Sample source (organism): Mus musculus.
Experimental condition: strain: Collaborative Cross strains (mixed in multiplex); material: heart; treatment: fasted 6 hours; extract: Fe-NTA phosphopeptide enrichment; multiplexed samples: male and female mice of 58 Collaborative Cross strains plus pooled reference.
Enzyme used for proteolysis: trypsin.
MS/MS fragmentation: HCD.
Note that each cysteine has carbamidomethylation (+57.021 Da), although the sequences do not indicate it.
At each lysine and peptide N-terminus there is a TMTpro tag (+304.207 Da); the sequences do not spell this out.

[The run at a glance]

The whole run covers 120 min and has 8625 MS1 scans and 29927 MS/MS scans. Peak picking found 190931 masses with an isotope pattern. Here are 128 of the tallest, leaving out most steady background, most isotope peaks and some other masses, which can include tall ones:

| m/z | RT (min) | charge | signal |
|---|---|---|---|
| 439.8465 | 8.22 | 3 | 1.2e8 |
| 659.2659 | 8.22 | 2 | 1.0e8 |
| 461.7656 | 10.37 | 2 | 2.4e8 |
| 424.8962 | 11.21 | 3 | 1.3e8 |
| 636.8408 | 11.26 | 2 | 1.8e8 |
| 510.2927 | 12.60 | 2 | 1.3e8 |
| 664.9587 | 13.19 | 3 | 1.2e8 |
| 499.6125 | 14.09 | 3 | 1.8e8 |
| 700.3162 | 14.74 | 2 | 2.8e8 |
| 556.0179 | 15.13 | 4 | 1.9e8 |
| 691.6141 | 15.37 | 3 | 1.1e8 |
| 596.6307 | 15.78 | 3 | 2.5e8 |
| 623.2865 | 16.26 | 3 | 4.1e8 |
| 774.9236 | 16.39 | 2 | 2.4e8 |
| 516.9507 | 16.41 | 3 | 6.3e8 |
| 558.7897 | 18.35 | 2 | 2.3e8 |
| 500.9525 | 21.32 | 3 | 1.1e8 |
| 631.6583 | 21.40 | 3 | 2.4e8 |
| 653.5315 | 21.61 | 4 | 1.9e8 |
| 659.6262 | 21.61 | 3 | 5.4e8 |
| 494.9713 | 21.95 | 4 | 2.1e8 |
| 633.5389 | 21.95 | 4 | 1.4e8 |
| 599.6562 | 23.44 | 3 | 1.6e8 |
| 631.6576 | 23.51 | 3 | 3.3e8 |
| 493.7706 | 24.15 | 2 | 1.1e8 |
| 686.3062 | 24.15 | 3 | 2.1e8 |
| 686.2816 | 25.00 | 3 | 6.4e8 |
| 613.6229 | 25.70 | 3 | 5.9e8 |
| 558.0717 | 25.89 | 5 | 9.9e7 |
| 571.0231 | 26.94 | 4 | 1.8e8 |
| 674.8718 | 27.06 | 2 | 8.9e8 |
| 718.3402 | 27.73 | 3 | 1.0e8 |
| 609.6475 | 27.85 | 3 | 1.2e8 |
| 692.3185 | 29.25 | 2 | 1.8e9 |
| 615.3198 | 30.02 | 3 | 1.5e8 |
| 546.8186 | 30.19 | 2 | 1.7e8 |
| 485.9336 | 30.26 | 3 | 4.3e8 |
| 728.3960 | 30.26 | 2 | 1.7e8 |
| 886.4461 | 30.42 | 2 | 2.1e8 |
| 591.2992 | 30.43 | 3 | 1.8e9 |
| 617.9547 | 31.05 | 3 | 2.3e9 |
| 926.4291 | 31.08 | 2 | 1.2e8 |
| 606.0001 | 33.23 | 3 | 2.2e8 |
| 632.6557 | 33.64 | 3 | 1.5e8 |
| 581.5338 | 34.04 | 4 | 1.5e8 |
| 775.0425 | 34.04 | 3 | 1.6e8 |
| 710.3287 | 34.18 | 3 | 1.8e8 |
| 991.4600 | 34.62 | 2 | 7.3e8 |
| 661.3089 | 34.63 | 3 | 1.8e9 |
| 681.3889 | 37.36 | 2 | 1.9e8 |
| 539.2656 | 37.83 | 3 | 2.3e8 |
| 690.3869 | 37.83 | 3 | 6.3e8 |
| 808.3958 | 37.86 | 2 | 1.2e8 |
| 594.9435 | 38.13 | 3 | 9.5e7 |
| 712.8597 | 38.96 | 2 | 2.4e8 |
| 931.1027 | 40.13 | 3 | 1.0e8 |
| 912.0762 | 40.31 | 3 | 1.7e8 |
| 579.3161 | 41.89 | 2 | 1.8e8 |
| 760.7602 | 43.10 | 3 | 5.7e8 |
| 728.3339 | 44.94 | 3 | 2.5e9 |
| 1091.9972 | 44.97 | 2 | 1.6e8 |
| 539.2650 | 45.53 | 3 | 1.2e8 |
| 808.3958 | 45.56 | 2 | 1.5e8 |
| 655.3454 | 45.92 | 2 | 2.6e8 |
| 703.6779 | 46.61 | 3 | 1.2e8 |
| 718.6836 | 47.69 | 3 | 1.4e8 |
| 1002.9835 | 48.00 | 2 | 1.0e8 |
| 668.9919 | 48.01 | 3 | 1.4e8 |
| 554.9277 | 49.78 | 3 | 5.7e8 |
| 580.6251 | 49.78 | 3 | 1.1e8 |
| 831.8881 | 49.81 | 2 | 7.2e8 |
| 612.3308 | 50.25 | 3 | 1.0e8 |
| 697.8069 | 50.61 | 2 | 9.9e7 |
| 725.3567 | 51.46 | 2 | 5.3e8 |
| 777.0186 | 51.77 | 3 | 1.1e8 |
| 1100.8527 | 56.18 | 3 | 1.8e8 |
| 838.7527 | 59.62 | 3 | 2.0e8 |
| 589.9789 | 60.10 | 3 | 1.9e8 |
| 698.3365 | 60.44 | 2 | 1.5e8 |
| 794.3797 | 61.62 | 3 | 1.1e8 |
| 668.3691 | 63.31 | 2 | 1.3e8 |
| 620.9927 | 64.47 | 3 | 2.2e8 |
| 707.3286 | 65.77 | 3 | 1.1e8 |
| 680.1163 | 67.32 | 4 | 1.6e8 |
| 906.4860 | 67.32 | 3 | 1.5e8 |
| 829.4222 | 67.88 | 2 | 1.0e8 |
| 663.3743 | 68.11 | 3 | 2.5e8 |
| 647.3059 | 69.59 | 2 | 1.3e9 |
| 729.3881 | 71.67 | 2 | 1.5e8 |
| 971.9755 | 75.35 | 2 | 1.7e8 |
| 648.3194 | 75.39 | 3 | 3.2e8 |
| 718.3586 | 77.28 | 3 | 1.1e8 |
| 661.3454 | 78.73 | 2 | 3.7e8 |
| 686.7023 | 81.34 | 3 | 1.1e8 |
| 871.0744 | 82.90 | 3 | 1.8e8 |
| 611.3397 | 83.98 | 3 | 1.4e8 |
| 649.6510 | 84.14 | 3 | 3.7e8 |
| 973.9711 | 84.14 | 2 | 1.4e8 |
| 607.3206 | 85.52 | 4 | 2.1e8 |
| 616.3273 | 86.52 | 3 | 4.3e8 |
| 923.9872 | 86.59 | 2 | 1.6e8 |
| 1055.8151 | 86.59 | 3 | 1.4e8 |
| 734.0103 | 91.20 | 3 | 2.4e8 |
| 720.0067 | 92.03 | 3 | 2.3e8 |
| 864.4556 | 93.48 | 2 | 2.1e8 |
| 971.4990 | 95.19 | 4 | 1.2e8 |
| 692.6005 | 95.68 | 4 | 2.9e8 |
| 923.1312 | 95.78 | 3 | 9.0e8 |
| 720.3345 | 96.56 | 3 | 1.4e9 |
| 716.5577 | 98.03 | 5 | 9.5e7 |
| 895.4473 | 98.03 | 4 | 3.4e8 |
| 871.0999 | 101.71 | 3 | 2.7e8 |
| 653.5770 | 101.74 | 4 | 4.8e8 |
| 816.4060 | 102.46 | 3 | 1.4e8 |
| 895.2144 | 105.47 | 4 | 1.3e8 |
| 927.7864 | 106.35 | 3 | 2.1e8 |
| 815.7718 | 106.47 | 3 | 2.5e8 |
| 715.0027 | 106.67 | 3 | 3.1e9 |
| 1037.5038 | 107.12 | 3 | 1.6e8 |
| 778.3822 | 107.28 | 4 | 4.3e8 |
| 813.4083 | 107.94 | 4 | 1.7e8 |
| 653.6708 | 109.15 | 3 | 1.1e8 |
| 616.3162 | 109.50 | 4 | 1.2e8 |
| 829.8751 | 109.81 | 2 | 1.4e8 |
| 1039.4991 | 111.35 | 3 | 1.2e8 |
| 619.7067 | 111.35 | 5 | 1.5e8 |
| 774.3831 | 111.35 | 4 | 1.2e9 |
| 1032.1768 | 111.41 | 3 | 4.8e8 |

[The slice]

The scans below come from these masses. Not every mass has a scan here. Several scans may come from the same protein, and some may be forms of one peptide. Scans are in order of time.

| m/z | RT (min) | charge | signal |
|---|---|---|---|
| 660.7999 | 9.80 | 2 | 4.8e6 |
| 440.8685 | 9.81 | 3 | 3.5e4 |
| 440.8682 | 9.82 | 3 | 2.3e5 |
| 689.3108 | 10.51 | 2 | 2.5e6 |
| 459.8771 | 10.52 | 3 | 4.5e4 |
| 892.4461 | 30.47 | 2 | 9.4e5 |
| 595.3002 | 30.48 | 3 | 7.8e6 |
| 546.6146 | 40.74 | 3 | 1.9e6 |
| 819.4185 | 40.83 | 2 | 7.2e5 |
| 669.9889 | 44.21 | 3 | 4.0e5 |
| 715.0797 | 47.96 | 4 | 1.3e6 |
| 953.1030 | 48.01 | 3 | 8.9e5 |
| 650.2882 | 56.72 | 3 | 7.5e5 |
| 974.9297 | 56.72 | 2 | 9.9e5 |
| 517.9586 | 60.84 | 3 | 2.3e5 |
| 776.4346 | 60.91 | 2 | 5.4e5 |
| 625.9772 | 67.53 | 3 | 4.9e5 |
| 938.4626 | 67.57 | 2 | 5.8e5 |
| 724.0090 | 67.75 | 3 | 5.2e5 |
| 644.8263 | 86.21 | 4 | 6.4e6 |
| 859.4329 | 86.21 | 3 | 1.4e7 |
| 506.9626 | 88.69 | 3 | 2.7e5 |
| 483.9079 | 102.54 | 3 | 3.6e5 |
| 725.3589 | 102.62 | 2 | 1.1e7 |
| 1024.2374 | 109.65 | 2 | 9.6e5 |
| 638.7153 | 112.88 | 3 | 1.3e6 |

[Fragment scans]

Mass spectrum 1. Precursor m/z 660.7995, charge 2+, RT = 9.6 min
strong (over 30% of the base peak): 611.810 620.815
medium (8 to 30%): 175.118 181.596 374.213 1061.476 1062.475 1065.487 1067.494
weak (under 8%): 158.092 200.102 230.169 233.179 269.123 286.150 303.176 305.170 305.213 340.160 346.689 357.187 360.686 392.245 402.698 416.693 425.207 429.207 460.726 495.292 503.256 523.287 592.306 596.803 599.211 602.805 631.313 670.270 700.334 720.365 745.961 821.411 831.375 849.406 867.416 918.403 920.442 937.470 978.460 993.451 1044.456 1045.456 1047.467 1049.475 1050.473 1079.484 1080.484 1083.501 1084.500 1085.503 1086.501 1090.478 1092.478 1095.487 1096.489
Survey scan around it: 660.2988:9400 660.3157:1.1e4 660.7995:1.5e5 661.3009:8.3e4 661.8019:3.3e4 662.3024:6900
Interpretation: SMS[+79.9663]QEAQR
Reliability: 0.99
Protein: Telethonin (Tcap, O70548)
Peaks accounted for: 175.12 (y1), 303.18 (y2), 374.21 (y3), 503.26 (y4), 631.31 (y5), 392.25 (b1), 523.29 (b2), 158.09 (y1-NH3), 286.15 (y2-NH3), 357.19 (y3-NH3), 700.33 (y6-H3PO4), 831.38 (y7-H3PO4), 592.31 (b3-H3PO4), 720.37 (b4-H3PO4), 849.41 (b5-H3PO4), 920.44 (b6-H3PO4), 495.29 (a2), 611.81 (precursor-H3PO4^2), 200.10 (int. AQ), 305.21 (whole tag)

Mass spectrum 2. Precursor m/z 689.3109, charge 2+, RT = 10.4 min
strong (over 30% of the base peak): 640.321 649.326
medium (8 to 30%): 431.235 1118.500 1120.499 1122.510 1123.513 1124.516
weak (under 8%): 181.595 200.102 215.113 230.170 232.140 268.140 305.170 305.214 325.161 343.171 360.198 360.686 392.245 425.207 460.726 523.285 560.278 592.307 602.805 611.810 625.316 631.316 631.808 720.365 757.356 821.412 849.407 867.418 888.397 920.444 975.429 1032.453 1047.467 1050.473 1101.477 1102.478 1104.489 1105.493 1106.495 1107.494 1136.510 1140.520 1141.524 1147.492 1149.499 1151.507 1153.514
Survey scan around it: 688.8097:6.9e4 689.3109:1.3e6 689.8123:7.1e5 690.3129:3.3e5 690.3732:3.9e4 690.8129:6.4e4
Compared with scan 1, this peptide measures about 57.02 Da heavier. Shared peaks include that scan's b1 and b2. Moved by the same mass: that scan's y1 to 232.14 (y2 here), y2 to 360.20 (y3 here), y3 to 431.24 (y4 here), y4 to 560.28 (y5 here).
Interpretation: SMS[+79.9663]QEAQRG
Reliability: 0.99
Protein: Telethonin (Tcap, O70548)
Peaks accounted for: 232.14 (y2), 360.20 (y3), 431.24 (y4), 560.28 (y5), 392.25 (b1), 523.29 (b2), 215.11 (y2-NH3), 343.17 (y3-NH3), 757.36 (y7-H3PO4), 888.40 (y8-H3PO4), 592.31 (b3-H3PO4), 720.37 (b4-H3PO4), 849.41 (b5-H3PO4), 920.44 (b6-H3PO4), 602.81 (b8-H3PO4^2), 640.32 (precursor-H3PO4^2), 200.10 (int. AQ), 305.21 (whole tag)

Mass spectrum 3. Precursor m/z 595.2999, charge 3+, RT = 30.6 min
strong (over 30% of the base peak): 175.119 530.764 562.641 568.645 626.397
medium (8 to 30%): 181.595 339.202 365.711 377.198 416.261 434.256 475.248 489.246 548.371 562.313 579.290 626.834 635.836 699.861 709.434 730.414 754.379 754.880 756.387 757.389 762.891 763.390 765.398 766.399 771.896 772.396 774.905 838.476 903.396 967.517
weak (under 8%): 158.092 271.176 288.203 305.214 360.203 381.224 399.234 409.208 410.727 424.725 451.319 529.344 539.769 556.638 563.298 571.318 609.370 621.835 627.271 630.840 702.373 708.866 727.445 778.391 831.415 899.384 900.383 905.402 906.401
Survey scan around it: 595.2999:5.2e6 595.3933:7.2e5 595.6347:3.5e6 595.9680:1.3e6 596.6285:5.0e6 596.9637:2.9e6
Interpretation: EEREET[+79.9663]PIQLR
Reliability: 0.99
Protein: Telethonin (Tcap, O70548)
Peaks accounted for: 175.12 (y1), 288.20 (y2), 416.26 (y3), 529.34 (y4), 626.40 (y5), 434.26 (b1), 563.30 (b2), 360.20 (b3^2), 424.73 (b4^2), 489.25 (b5^2), 158.09 (y1-NH3), 271.18 (y2-NH3), 399.23 (y3-NH3), 609.37 (y5-NH3), 709.43 (y6-H3PO4), 838.48 (y7-H3PO4), 967.52 (y8-H3PO4), 562.31 (y9-H3PO4^2), 626.83 (y10-H3PO4^2), 702.37 (b3-NH3), 831.42 (b4-NH3), 530.76 (b6-H3PO4^2), 579.29 (b7-H3PO4^2), 635.84 (b8-H3PO4^2), 699.86 (b9-H3PO4^2), 562.64 (precursor-H3PO4^3), 339.20 (int. PIQ), 305.21 (whole tag)

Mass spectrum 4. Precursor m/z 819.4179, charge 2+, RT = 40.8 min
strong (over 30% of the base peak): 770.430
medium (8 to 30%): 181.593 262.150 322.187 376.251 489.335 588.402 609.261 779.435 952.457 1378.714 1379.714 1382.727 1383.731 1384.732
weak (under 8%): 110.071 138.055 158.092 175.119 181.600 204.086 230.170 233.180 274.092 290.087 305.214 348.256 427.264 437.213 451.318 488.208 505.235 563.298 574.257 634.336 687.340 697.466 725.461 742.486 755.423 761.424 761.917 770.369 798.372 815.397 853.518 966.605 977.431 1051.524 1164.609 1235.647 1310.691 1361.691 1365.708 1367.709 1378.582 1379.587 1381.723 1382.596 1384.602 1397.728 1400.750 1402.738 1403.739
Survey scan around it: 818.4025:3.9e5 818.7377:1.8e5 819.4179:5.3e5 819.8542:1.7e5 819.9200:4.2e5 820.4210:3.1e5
Interpretation: ALVHQLS[+79.9663]NESR
Reliability: 0.99
Protein: Oxysterol-binding protein-related protein 3 (Osbpl3, Q9DBS9)
Peaks accounted for: 175.12 (y1), 262.15 (y2), 505.24 (y4), 376.25 (b1), 489.34 (b2), 588.40 (b3), 725.46 (b4), 853.52 (b5), 427.26 (b5^2), 966.61 (b6), 158.09 (y1-NH3), 488.21 (y4-NH3), 574.26 (y5-H3PO4), 687.34 (y6-H3PO4), 815.40 (y7-H3PO4), 952.46 (y8-H3PO4), 1051.52 (y9-H3PO4), 1164.61 (y10-H3PO4), 348.26 (a1), 697.47 (a4), 770.43 (precursor-H3PO4^2), 110.07 (imm. H), 305.21 (whole tag)

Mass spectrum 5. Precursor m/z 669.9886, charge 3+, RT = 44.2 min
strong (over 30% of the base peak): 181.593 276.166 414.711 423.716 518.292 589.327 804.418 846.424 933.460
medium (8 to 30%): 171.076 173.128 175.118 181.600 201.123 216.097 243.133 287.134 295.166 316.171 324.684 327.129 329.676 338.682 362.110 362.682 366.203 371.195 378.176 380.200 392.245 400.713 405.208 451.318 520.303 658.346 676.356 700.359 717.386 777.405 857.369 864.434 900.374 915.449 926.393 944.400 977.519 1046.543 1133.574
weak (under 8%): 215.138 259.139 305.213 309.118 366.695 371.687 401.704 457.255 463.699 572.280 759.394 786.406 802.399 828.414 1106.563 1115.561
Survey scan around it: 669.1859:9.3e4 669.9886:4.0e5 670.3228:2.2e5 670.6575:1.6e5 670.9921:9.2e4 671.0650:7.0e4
Interpretation: SQS[+79.9663]STSLESQALETR
Reliability: 0.80
Close rivals: SQSS[+79.9663]TSLESQALETR (0.15)
Protein: SH3 domain-binding protein 5 (Sh3bp5, Q9Z131)
Peaks accounted for, assuming the first: 175.12 (y1), 276.17 (y2), 405.21 (y3), 518.29 (y4), 589.33 (y5), 295.17 (y5^2), 717.39 (y6), 804.42 (y7), 933.46 (y8), 1046.54 (y9), 1133.57 (y10), 392.25 (b1), 520.30 (b2), 259.14 (y2-NH3), 700.36 (y6-NH3), 786.41 (y7-H2O), 915.45 (y8-H2O), 1115.56 (y10-H2O), 676.36 (b4-H3PO4), 777.41 (b5-H3PO4), 857.37 (b5-H2O), 864.43 (b6-H3PO4), 944.40 (b6-H2O), 977.52 (b7-H3PO4), 1106.56 (b8-H3PO4), 173.13 (int. SL-CO), 201.12 (int. SL), 215.14 (int. LE-CO), 216.10 (int. SQ), 243.13 (int. LE), 287.13 (int. SQA), 305.21 (whole tag)

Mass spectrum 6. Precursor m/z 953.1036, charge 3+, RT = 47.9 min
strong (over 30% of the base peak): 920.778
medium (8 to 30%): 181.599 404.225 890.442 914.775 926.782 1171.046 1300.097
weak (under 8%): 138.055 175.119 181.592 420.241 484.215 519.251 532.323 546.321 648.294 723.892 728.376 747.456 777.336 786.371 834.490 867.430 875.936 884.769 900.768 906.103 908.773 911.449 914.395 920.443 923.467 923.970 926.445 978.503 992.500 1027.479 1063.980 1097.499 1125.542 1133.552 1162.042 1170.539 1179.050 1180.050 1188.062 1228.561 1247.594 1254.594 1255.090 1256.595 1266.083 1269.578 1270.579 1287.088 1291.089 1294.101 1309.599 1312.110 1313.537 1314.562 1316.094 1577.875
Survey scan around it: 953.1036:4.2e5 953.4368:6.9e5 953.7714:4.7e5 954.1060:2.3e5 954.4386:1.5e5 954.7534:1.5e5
Interpretation: DLTLSTRPEEGCS[+79.9663]LHEEDTQR
Reliability: 0.99
Protein: Telethonin (Tcap, O70548)
Peaks accounted for: 175.12 (y1), 404.23 (y3), 519.25 (y4), 648.29 (y5), 777.34 (y6), 914.40 (y7), 1027.48 (y8), 420.24 (b1), 747.46 (b4), 834.49 (b5), 546.32 (b7^2), 723.89 (b10^2), 1170.54 (y20-H3PO4^2), 923.47 (b14-H3PO4^2), 920.44 (precursor-H3PO4^3), 923.97 (b14-H3PO4^2 isotope)

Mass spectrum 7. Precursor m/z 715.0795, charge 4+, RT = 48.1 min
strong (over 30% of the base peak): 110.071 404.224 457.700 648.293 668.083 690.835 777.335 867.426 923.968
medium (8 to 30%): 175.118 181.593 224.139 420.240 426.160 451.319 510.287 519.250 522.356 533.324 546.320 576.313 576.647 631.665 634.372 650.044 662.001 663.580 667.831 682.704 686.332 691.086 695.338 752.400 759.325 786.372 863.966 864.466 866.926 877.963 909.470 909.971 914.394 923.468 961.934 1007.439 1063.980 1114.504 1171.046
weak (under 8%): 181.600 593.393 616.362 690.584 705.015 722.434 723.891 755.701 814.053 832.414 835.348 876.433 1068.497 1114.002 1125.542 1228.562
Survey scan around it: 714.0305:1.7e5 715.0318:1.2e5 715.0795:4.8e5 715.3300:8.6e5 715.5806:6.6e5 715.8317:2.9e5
The same neutral mass as scan 6, in a different charge state and at about the same time. Shared peaks include that scan's b7^2, b10^2, y1, y3, y4, y5, y6 and y7.
Interpretation: DLTLSTRPEEGCS[+79.9663]LHEEDTQR
Reliability: 0.98
Protein: Telethonin (Tcap, O70548)
Peaks accounted for: 175.12 (y1), 404.22 (y3), 519.25 (y4), 648.29 (y5), 777.34 (y6), 914.39 (y7), 457.70 (y7^2), 420.24 (b1), 533.32 (b2), 634.37 (b3), 546.32 (b7^2), 723.89 (b10^2), 752.40 (b11^2), 832.41 (b12^2), 759.33 (y6-H2O), 1114.00 (y19-H3PO4^2), 616.36 (b3-H2O), 866.93 (b13-H3PO4^2), 923.47 (b14-H3PO4^2), 690.58 (precursor-H3PO4^4), 110.07 (imm. H), 867.43 (b13-H3PO4^2 isotope), 923.97 (b14-H3PO4^2 isotope)

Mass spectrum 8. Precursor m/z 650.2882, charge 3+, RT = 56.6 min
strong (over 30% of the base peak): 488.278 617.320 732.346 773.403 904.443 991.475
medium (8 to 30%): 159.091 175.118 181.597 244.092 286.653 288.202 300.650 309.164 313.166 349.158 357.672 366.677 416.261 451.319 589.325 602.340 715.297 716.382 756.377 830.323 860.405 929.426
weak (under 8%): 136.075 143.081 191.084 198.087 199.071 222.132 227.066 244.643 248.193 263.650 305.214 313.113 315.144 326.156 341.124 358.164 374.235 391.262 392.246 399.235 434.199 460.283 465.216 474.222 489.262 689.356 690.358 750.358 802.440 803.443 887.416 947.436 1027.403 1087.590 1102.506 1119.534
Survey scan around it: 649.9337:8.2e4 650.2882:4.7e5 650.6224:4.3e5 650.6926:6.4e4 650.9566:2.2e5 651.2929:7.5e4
Interpretation: S[+79.9663]NEDQSMGNWQIR
Reliability: 0.99
Protein: Prelamin-A/C (Lmna, P48678)
Peaks accounted for: 175.12 (y1), 288.20 (y2), 416.26 (y3), 602.34 (y4), 716.38 (y5), 773.40 (y6), 904.44 (y7), 991.48 (y8), 1119.53 (y9), 715.30 (b3), 830.32 (b4), 399.24 (y3-NH3), 756.38 (y6-NH3), 887.42 (y7-NH3), 1102.51 (y9-NH3), 488.28 (b2-H3PO4), 617.32 (b3-H3PO4), 732.35 (b4-H3PO4), 860.41 (b5-H3PO4), 947.44 (b6-H3PO4), 1027.40 (b6-H2O), 244.09 (int. NE), 315.14 (int. WQ), 159.09 (imm. W), 305.21 (whole tag)

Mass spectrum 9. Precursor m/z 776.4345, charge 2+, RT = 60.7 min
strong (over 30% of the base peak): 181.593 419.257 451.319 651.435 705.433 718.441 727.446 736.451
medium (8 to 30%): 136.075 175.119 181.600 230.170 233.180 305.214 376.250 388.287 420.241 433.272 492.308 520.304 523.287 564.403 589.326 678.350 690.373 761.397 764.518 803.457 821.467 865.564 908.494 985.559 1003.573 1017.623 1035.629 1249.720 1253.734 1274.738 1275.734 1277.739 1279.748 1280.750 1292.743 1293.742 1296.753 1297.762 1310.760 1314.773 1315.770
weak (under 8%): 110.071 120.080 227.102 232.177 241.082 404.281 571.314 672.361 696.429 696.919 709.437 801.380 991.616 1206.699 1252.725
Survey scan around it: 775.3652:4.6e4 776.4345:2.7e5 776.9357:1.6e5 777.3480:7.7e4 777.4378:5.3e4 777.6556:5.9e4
Interpretation: NTS[+79.9663]TLSLK
Reliability: 0.98
Protein: TLC domain-containing protein 2 (Tlcd2, Q8VC26)
Peaks accounted for: 451.32 (y1), 564.40 (y2), 651.44 (y3), 764.52 (y4), 865.56 (y5), 419.26 (b1), 520.30 (b2), 1035.63 (y7-H3PO4), 589.33 (b3-H3PO4), 690.37 (b4-H3PO4), 803.46 (b5-H3PO4), 1003.57 (b7-H3PO4), 492.31 (a2), 727.45 (precursor-H3PO4^2), 305.21 (whole tag)

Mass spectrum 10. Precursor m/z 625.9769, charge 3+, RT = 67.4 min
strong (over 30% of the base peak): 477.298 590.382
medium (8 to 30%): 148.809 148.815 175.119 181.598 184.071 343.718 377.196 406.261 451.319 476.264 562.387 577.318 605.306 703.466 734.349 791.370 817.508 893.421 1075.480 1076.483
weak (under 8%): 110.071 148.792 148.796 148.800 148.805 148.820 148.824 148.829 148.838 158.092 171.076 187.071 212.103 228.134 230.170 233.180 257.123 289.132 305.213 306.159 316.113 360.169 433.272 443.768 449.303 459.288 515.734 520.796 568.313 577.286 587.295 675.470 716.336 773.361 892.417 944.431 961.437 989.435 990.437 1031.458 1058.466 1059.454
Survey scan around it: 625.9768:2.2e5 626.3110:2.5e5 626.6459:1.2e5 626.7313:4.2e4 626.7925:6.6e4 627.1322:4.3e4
Interpretation: TALINS[+79.9663]TGEEVAMR
Reliability: 0.99
Protein: Prelamin-A/C (Lmna, P48678)
Peaks accounted for: 175.12 (y1), 306.16 (y2), 377.20 (y3), 476.26 (y4), 605.31 (y5), 734.35 (y6), 791.37 (y7), 892.42 (y8), 406.26 (b1), 477.30 (b2), 590.38 (b3), 703.47 (b4), 817.51 (b5), 158.09 (y1-NH3), 289.13 (y2-NH3), 360.17 (y3-NH3), 587.30 (y5-H2O), 716.34 (y6-H2O), 773.36 (y7-H2O), 961.44 (y9-H3PO4), 1075.48 (y10-H3PO4), 459.29 (b2-H2O), 449.30 (a2), 562.39 (a3), 675.47 (a4), 187.07 (int. GE), 228.13 (int. IN), 316.11 (int. GEE), 305.21 (whole tag), 893.42 (y8 isotope)

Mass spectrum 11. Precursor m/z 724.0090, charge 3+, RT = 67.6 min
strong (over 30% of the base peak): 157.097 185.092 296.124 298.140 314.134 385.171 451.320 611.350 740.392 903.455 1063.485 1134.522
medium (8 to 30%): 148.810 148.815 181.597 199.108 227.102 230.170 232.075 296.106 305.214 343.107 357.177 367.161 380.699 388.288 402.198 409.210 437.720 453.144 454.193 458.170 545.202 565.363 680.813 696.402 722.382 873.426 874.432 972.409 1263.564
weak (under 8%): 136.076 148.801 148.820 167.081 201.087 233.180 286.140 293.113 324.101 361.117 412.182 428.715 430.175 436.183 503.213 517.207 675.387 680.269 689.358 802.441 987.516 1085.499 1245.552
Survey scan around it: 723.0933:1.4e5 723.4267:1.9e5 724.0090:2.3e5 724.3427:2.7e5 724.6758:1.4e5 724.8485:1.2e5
Interpretation: ASS[+79.9663]GGGGGGLMEEMNK
Reliability: 0.50
Close rivals: AS[+79.9663]SGGGGGGLMEEMNK (0.35)
Protein: Ena/VASP-like protein (Evl, P70429)
Peaks accounted for, assuming the first: 451.32 (y1), 565.36 (y2), 696.40 (y3), 972.41 (b9), 1085.50 (b10), 874.43 (b9-H3PO4), 987.52 (b10-H3PO4), 305.21 (whole tag)

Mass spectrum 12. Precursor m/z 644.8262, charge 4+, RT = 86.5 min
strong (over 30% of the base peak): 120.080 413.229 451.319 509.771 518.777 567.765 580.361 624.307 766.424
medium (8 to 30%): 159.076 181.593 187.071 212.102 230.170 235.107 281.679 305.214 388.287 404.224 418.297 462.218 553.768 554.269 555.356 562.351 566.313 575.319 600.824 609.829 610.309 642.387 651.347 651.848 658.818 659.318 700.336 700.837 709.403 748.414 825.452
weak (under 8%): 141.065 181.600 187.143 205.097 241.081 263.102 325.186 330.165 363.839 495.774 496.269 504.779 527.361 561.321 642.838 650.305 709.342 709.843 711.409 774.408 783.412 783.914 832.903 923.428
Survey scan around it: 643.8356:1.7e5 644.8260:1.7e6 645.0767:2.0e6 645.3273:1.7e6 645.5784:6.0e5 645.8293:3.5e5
Interpretation: LHSS[+79.9663]NPNLSTLDFGEEK
Reliability: 0.85
Close rivals: LHS[+79.9663]SNPNLSTLDFGEEK (0.15)
Protein: Oxysterol-binding protein-related protein 3 (Osbpl3, Q9DBS9)
Peaks accounted for, assuming the first: 451.32 (y1), 580.36 (y2), 709.40 (y3), 766.42 (y4), 418.30 (b1), 555.36 (b2), 642.39 (b3), 923.43 (b5), 462.22 (b5^2), 567.77 (b7^2), 624.31 (b8^2), 562.35 (y2-H2O), 281.68 (y2-H2O^2), 748.41 (y4-H2O), 711.41 (b4-H3PO4), 825.45 (b5-H3PO4), 413.23 (b5-H3PO4^2), 518.78 (b7-H3PO4^2), 575.32 (b8-H3PO4^2), 658.82 (b9-H2O^2), 709.34 (b10-H2O^2), 783.41 (b12-H3PO4^2), 527.36 (a2), 159.08 (int. GE-CO), 187.07 (int. GE), 205.10 (int. FG), 212.10 (int. NP), 235.11 (int. DF-CO), 263.10 (int. DF), 325.19 (int. PNL), 330.17 (int. TLD), 120.08 (imm. F), 305.21 (whole tag), 659.32 (b9-H2O^2 isotope), 709.84 (b10-H2O^2 isotope), 783.91 (b12-H3PO4^2 isotope)

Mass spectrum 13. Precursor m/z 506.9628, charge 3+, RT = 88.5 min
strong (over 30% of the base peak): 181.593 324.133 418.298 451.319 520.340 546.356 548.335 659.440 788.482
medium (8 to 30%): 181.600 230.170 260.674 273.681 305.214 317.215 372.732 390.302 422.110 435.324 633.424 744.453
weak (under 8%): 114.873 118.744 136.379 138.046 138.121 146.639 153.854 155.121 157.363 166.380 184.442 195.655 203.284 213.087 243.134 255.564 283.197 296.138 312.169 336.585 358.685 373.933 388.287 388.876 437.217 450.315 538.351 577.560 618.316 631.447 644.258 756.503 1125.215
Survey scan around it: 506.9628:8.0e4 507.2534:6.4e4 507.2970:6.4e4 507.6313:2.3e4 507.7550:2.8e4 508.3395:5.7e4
Interpretation: LQLELS[+79.9663]K
Reliability: 0.95
Protein: Prelamin-A/C (Lmna, P48678)
Peaks accounted for: 451.32 (y1), 618.32 (y2), 418.30 (b1), 546.36 (b2), 659.44 (b3), 788.48 (b4), 520.34 (y2-H3PO4), 260.67 (y2-H3PO4^2), 633.42 (y3-H3PO4), 317.22 (y3-H3PO4^2), 390.30 (a1), 631.45 (a3), 243.13 (int. LE), 305.21 (whole tag)

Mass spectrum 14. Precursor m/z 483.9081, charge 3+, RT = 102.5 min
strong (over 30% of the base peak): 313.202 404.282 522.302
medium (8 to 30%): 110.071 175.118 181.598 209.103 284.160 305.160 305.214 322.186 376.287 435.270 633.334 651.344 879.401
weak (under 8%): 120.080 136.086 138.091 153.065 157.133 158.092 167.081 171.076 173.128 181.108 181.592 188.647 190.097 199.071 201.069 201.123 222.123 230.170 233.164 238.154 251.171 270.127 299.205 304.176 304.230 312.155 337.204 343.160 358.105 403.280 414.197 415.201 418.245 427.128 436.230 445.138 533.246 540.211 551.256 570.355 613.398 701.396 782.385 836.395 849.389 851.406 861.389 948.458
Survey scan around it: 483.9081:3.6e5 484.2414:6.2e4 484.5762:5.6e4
Interpretation: VPS[+79.9663]MESLFR
Reliability: 0.99
Protein: Golgin subfamily A member 4 (Golga4, Q91VW5)
Peaks accounted for: 175.12 (y1), 322.19 (y2), 435.27 (y3), 522.30 (y4), 651.34 (y5), 782.39 (y6), 404.28 (b1), 158.09 (y1-NH3), 304.18 (y2-H2O), 305.16 (y2-NH3), 418.25 (y3-NH3), 633.33 (y5-H2O), 851.41 (y7-H3PO4), 948.46 (y8-H3PO4), 570.36 (b3-H3PO4), 701.40 (b4-H3PO4), 376.29 (a1), 173.13 (int. SL-CO), 201.12 (int. SL), 120.08 (imm. F), 305.21 (whole tag)

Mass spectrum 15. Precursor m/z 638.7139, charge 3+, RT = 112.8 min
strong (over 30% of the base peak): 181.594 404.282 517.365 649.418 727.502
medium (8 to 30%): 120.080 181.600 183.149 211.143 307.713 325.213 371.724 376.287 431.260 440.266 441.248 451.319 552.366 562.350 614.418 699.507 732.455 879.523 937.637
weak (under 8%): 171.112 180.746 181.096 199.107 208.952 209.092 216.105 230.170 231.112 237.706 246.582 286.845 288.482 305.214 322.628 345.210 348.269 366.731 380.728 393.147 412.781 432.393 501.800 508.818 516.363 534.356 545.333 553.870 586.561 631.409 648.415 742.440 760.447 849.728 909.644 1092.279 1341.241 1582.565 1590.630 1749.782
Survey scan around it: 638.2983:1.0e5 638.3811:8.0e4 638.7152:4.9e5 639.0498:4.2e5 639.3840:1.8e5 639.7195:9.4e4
Interpretation: VLPLPIFT[+79.9663]PTK
Reliability: 0.99
Protein: Telethonin (Tcap, O70548)
Peaks accounted for: 451.32 (y1), 552.37 (y2), 649.42 (y3), 325.21 (y3^2), 404.28 (b1), 517.37 (b2), 614.42 (b3), 727.50 (b4), 937.64 (b6), 534.36 (y2-H2O), 631.41 (y3-H2O), 732.46 (y4-H3PO4), 366.73 (y4-H3PO4^2), 879.52 (y5-H3PO4), 440.27 (y5-H3PO4^2), 545.33 (y7-H3PO4^2), 376.29 (a1), 699.51 (a4), 909.64 (a6), 171.11 (int. PT-CO), 181.10 (int. PT-H2O), 183.15 (int. LP-CO), 199.11 (int. PT), 211.14 (int. LP), 120.08 (imm. F), 305.21 (whole tag)

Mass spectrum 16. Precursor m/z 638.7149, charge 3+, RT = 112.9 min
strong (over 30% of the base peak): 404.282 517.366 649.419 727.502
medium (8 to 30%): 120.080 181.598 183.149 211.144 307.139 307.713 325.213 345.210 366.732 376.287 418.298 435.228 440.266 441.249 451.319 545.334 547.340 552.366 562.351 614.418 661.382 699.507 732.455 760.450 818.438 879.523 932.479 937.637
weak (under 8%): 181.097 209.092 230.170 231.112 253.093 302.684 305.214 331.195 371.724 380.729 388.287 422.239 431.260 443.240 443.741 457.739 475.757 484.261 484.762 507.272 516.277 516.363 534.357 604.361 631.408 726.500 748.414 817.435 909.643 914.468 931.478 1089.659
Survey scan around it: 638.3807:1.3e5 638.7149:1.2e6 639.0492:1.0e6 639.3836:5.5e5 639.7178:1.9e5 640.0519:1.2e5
The same precursor as scan 15 and at about the same time. Recurring here: that scan's b2, b3, b4, b6, y1, y2, y3 and y3^2.
Interpretation: VLPLPIFT[+79.9663]PTK
Reliability: 0.99
Protein: Telethonin (Tcap, O70548)
Peaks accounted for: 451.32 (y1), 552.37 (y2), 649.42 (y3), 325.21 (y3^2), 404.28 (b1), 517.37 (b2), 614.42 (b3), 727.50 (b4), 937.64 (b6), 534.36 (y2-H2O), 631.41 (y3-H2O), 732.46 (y4-H3PO4), 366.73 (y4-H3PO4^2), 879.52 (y5-H3PO4), 440.27 (y5-H3PO4^2), 1089.66 (y7-H3PO4), 545.33 (y7-H3PO4^2), 376.29 (a1), 699.51 (a4), 909.64 (a6), 183.15 (int. LP-CO), 211.14 (int. LP), 120.08 (imm. F), 305.21 (whole tag)

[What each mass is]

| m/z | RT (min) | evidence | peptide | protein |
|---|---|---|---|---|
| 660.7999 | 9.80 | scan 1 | SMS[+79.9663]QEAQR | Tcap |
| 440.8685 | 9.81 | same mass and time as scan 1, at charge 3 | SMS[+79.9663]QEAQR | Tcap |
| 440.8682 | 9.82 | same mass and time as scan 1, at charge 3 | SMS[+79.9663]QEAQR | Tcap |
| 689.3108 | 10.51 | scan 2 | SMS[+79.9663]QEAQRG | Tcap |
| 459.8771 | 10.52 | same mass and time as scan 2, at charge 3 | SMS[+79.9663]QEAQRG | Tcap |
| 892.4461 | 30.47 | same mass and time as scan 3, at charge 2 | EEREET[+79.9663]PIQLR | Tcap |
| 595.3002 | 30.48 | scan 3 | EEREET[+79.9663]PIQLR | Tcap |
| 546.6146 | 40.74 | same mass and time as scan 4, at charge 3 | ALVHQLS[+79.9663]NESR | Osbpl3 |
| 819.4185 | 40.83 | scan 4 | ALVHQLS[+79.9663]NESR | Osbpl3 |
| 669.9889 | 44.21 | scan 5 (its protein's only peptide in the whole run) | SQS[+79.9663]STSLESQALETR (site uncertain) | Sh3bp5 (rests on one peptide) |
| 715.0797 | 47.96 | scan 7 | DLTLSTRPEEGCS[+79.9663]LHEEDTQR | Tcap |
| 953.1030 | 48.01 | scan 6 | DLTLSTRPEEGCS[+79.9663]LHEEDTQR | Tcap |
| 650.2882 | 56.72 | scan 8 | S[+79.9663]NEDQSMGNWQIR | Lmna |
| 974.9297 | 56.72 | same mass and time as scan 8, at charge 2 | S[+79.9663]NEDQSMGNWQIR | Lmna |
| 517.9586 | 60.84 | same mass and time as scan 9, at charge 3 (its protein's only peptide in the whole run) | NTS[+79.9663]TLSLK | Tlcd2 (rests on one peptide) |
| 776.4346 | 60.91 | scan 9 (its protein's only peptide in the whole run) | NTS[+79.9663]TLSLK | Tlcd2 (rests on one peptide) |
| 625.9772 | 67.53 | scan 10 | TALINS[+79.9663]TGEEVAMR | Lmna |
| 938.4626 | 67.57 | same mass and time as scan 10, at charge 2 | TALINS[+79.9663]TGEEVAMR | Lmna |
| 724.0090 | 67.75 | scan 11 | ASS[+79.9663]GGGGGGLMEEMNK (site uncertain) | Evl |
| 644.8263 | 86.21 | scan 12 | LHSS[+79.9663]NPNLSTLDFGEEK (site uncertain) | Osbpl3 |
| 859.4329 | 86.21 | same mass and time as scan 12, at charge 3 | LHSS[+79.9663]NPNLSTLDFGEEK (site uncertain) | Osbpl3 |
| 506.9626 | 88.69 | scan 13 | LQLELS[+79.9663]K | Lmna |
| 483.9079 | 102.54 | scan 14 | VPS[+79.9663]MESLFR | Golga4 |
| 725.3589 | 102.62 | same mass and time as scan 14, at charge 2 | VPS[+79.9663]MESLFR | Golga4 |
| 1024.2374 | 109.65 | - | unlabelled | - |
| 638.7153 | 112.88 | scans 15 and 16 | VLPLPIFT[+79.9663]PTK | Tcap |

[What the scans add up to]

- Scans 1, 2, 3, 6, 7, 15 and 16: 5 peptides of Telethonin (Tcap, O70548). These scans cover residues 27-47, 88-98, 104-114 and 159-167 of its 167 residues.
- Scans 4 and 12: 2 peptides of Oxysterol-binding protein-related protein 3 (Osbpl3, Q9DBS9). These scans cover residues 269-285 and 399-409 of its 855 residues.
- Scans 8, 10 and 13: 3 peptides of Prelamin-A/C (Lmna, P48678). These scans cover residues 102-108, 458-470 and 528-541 of its 665 residues.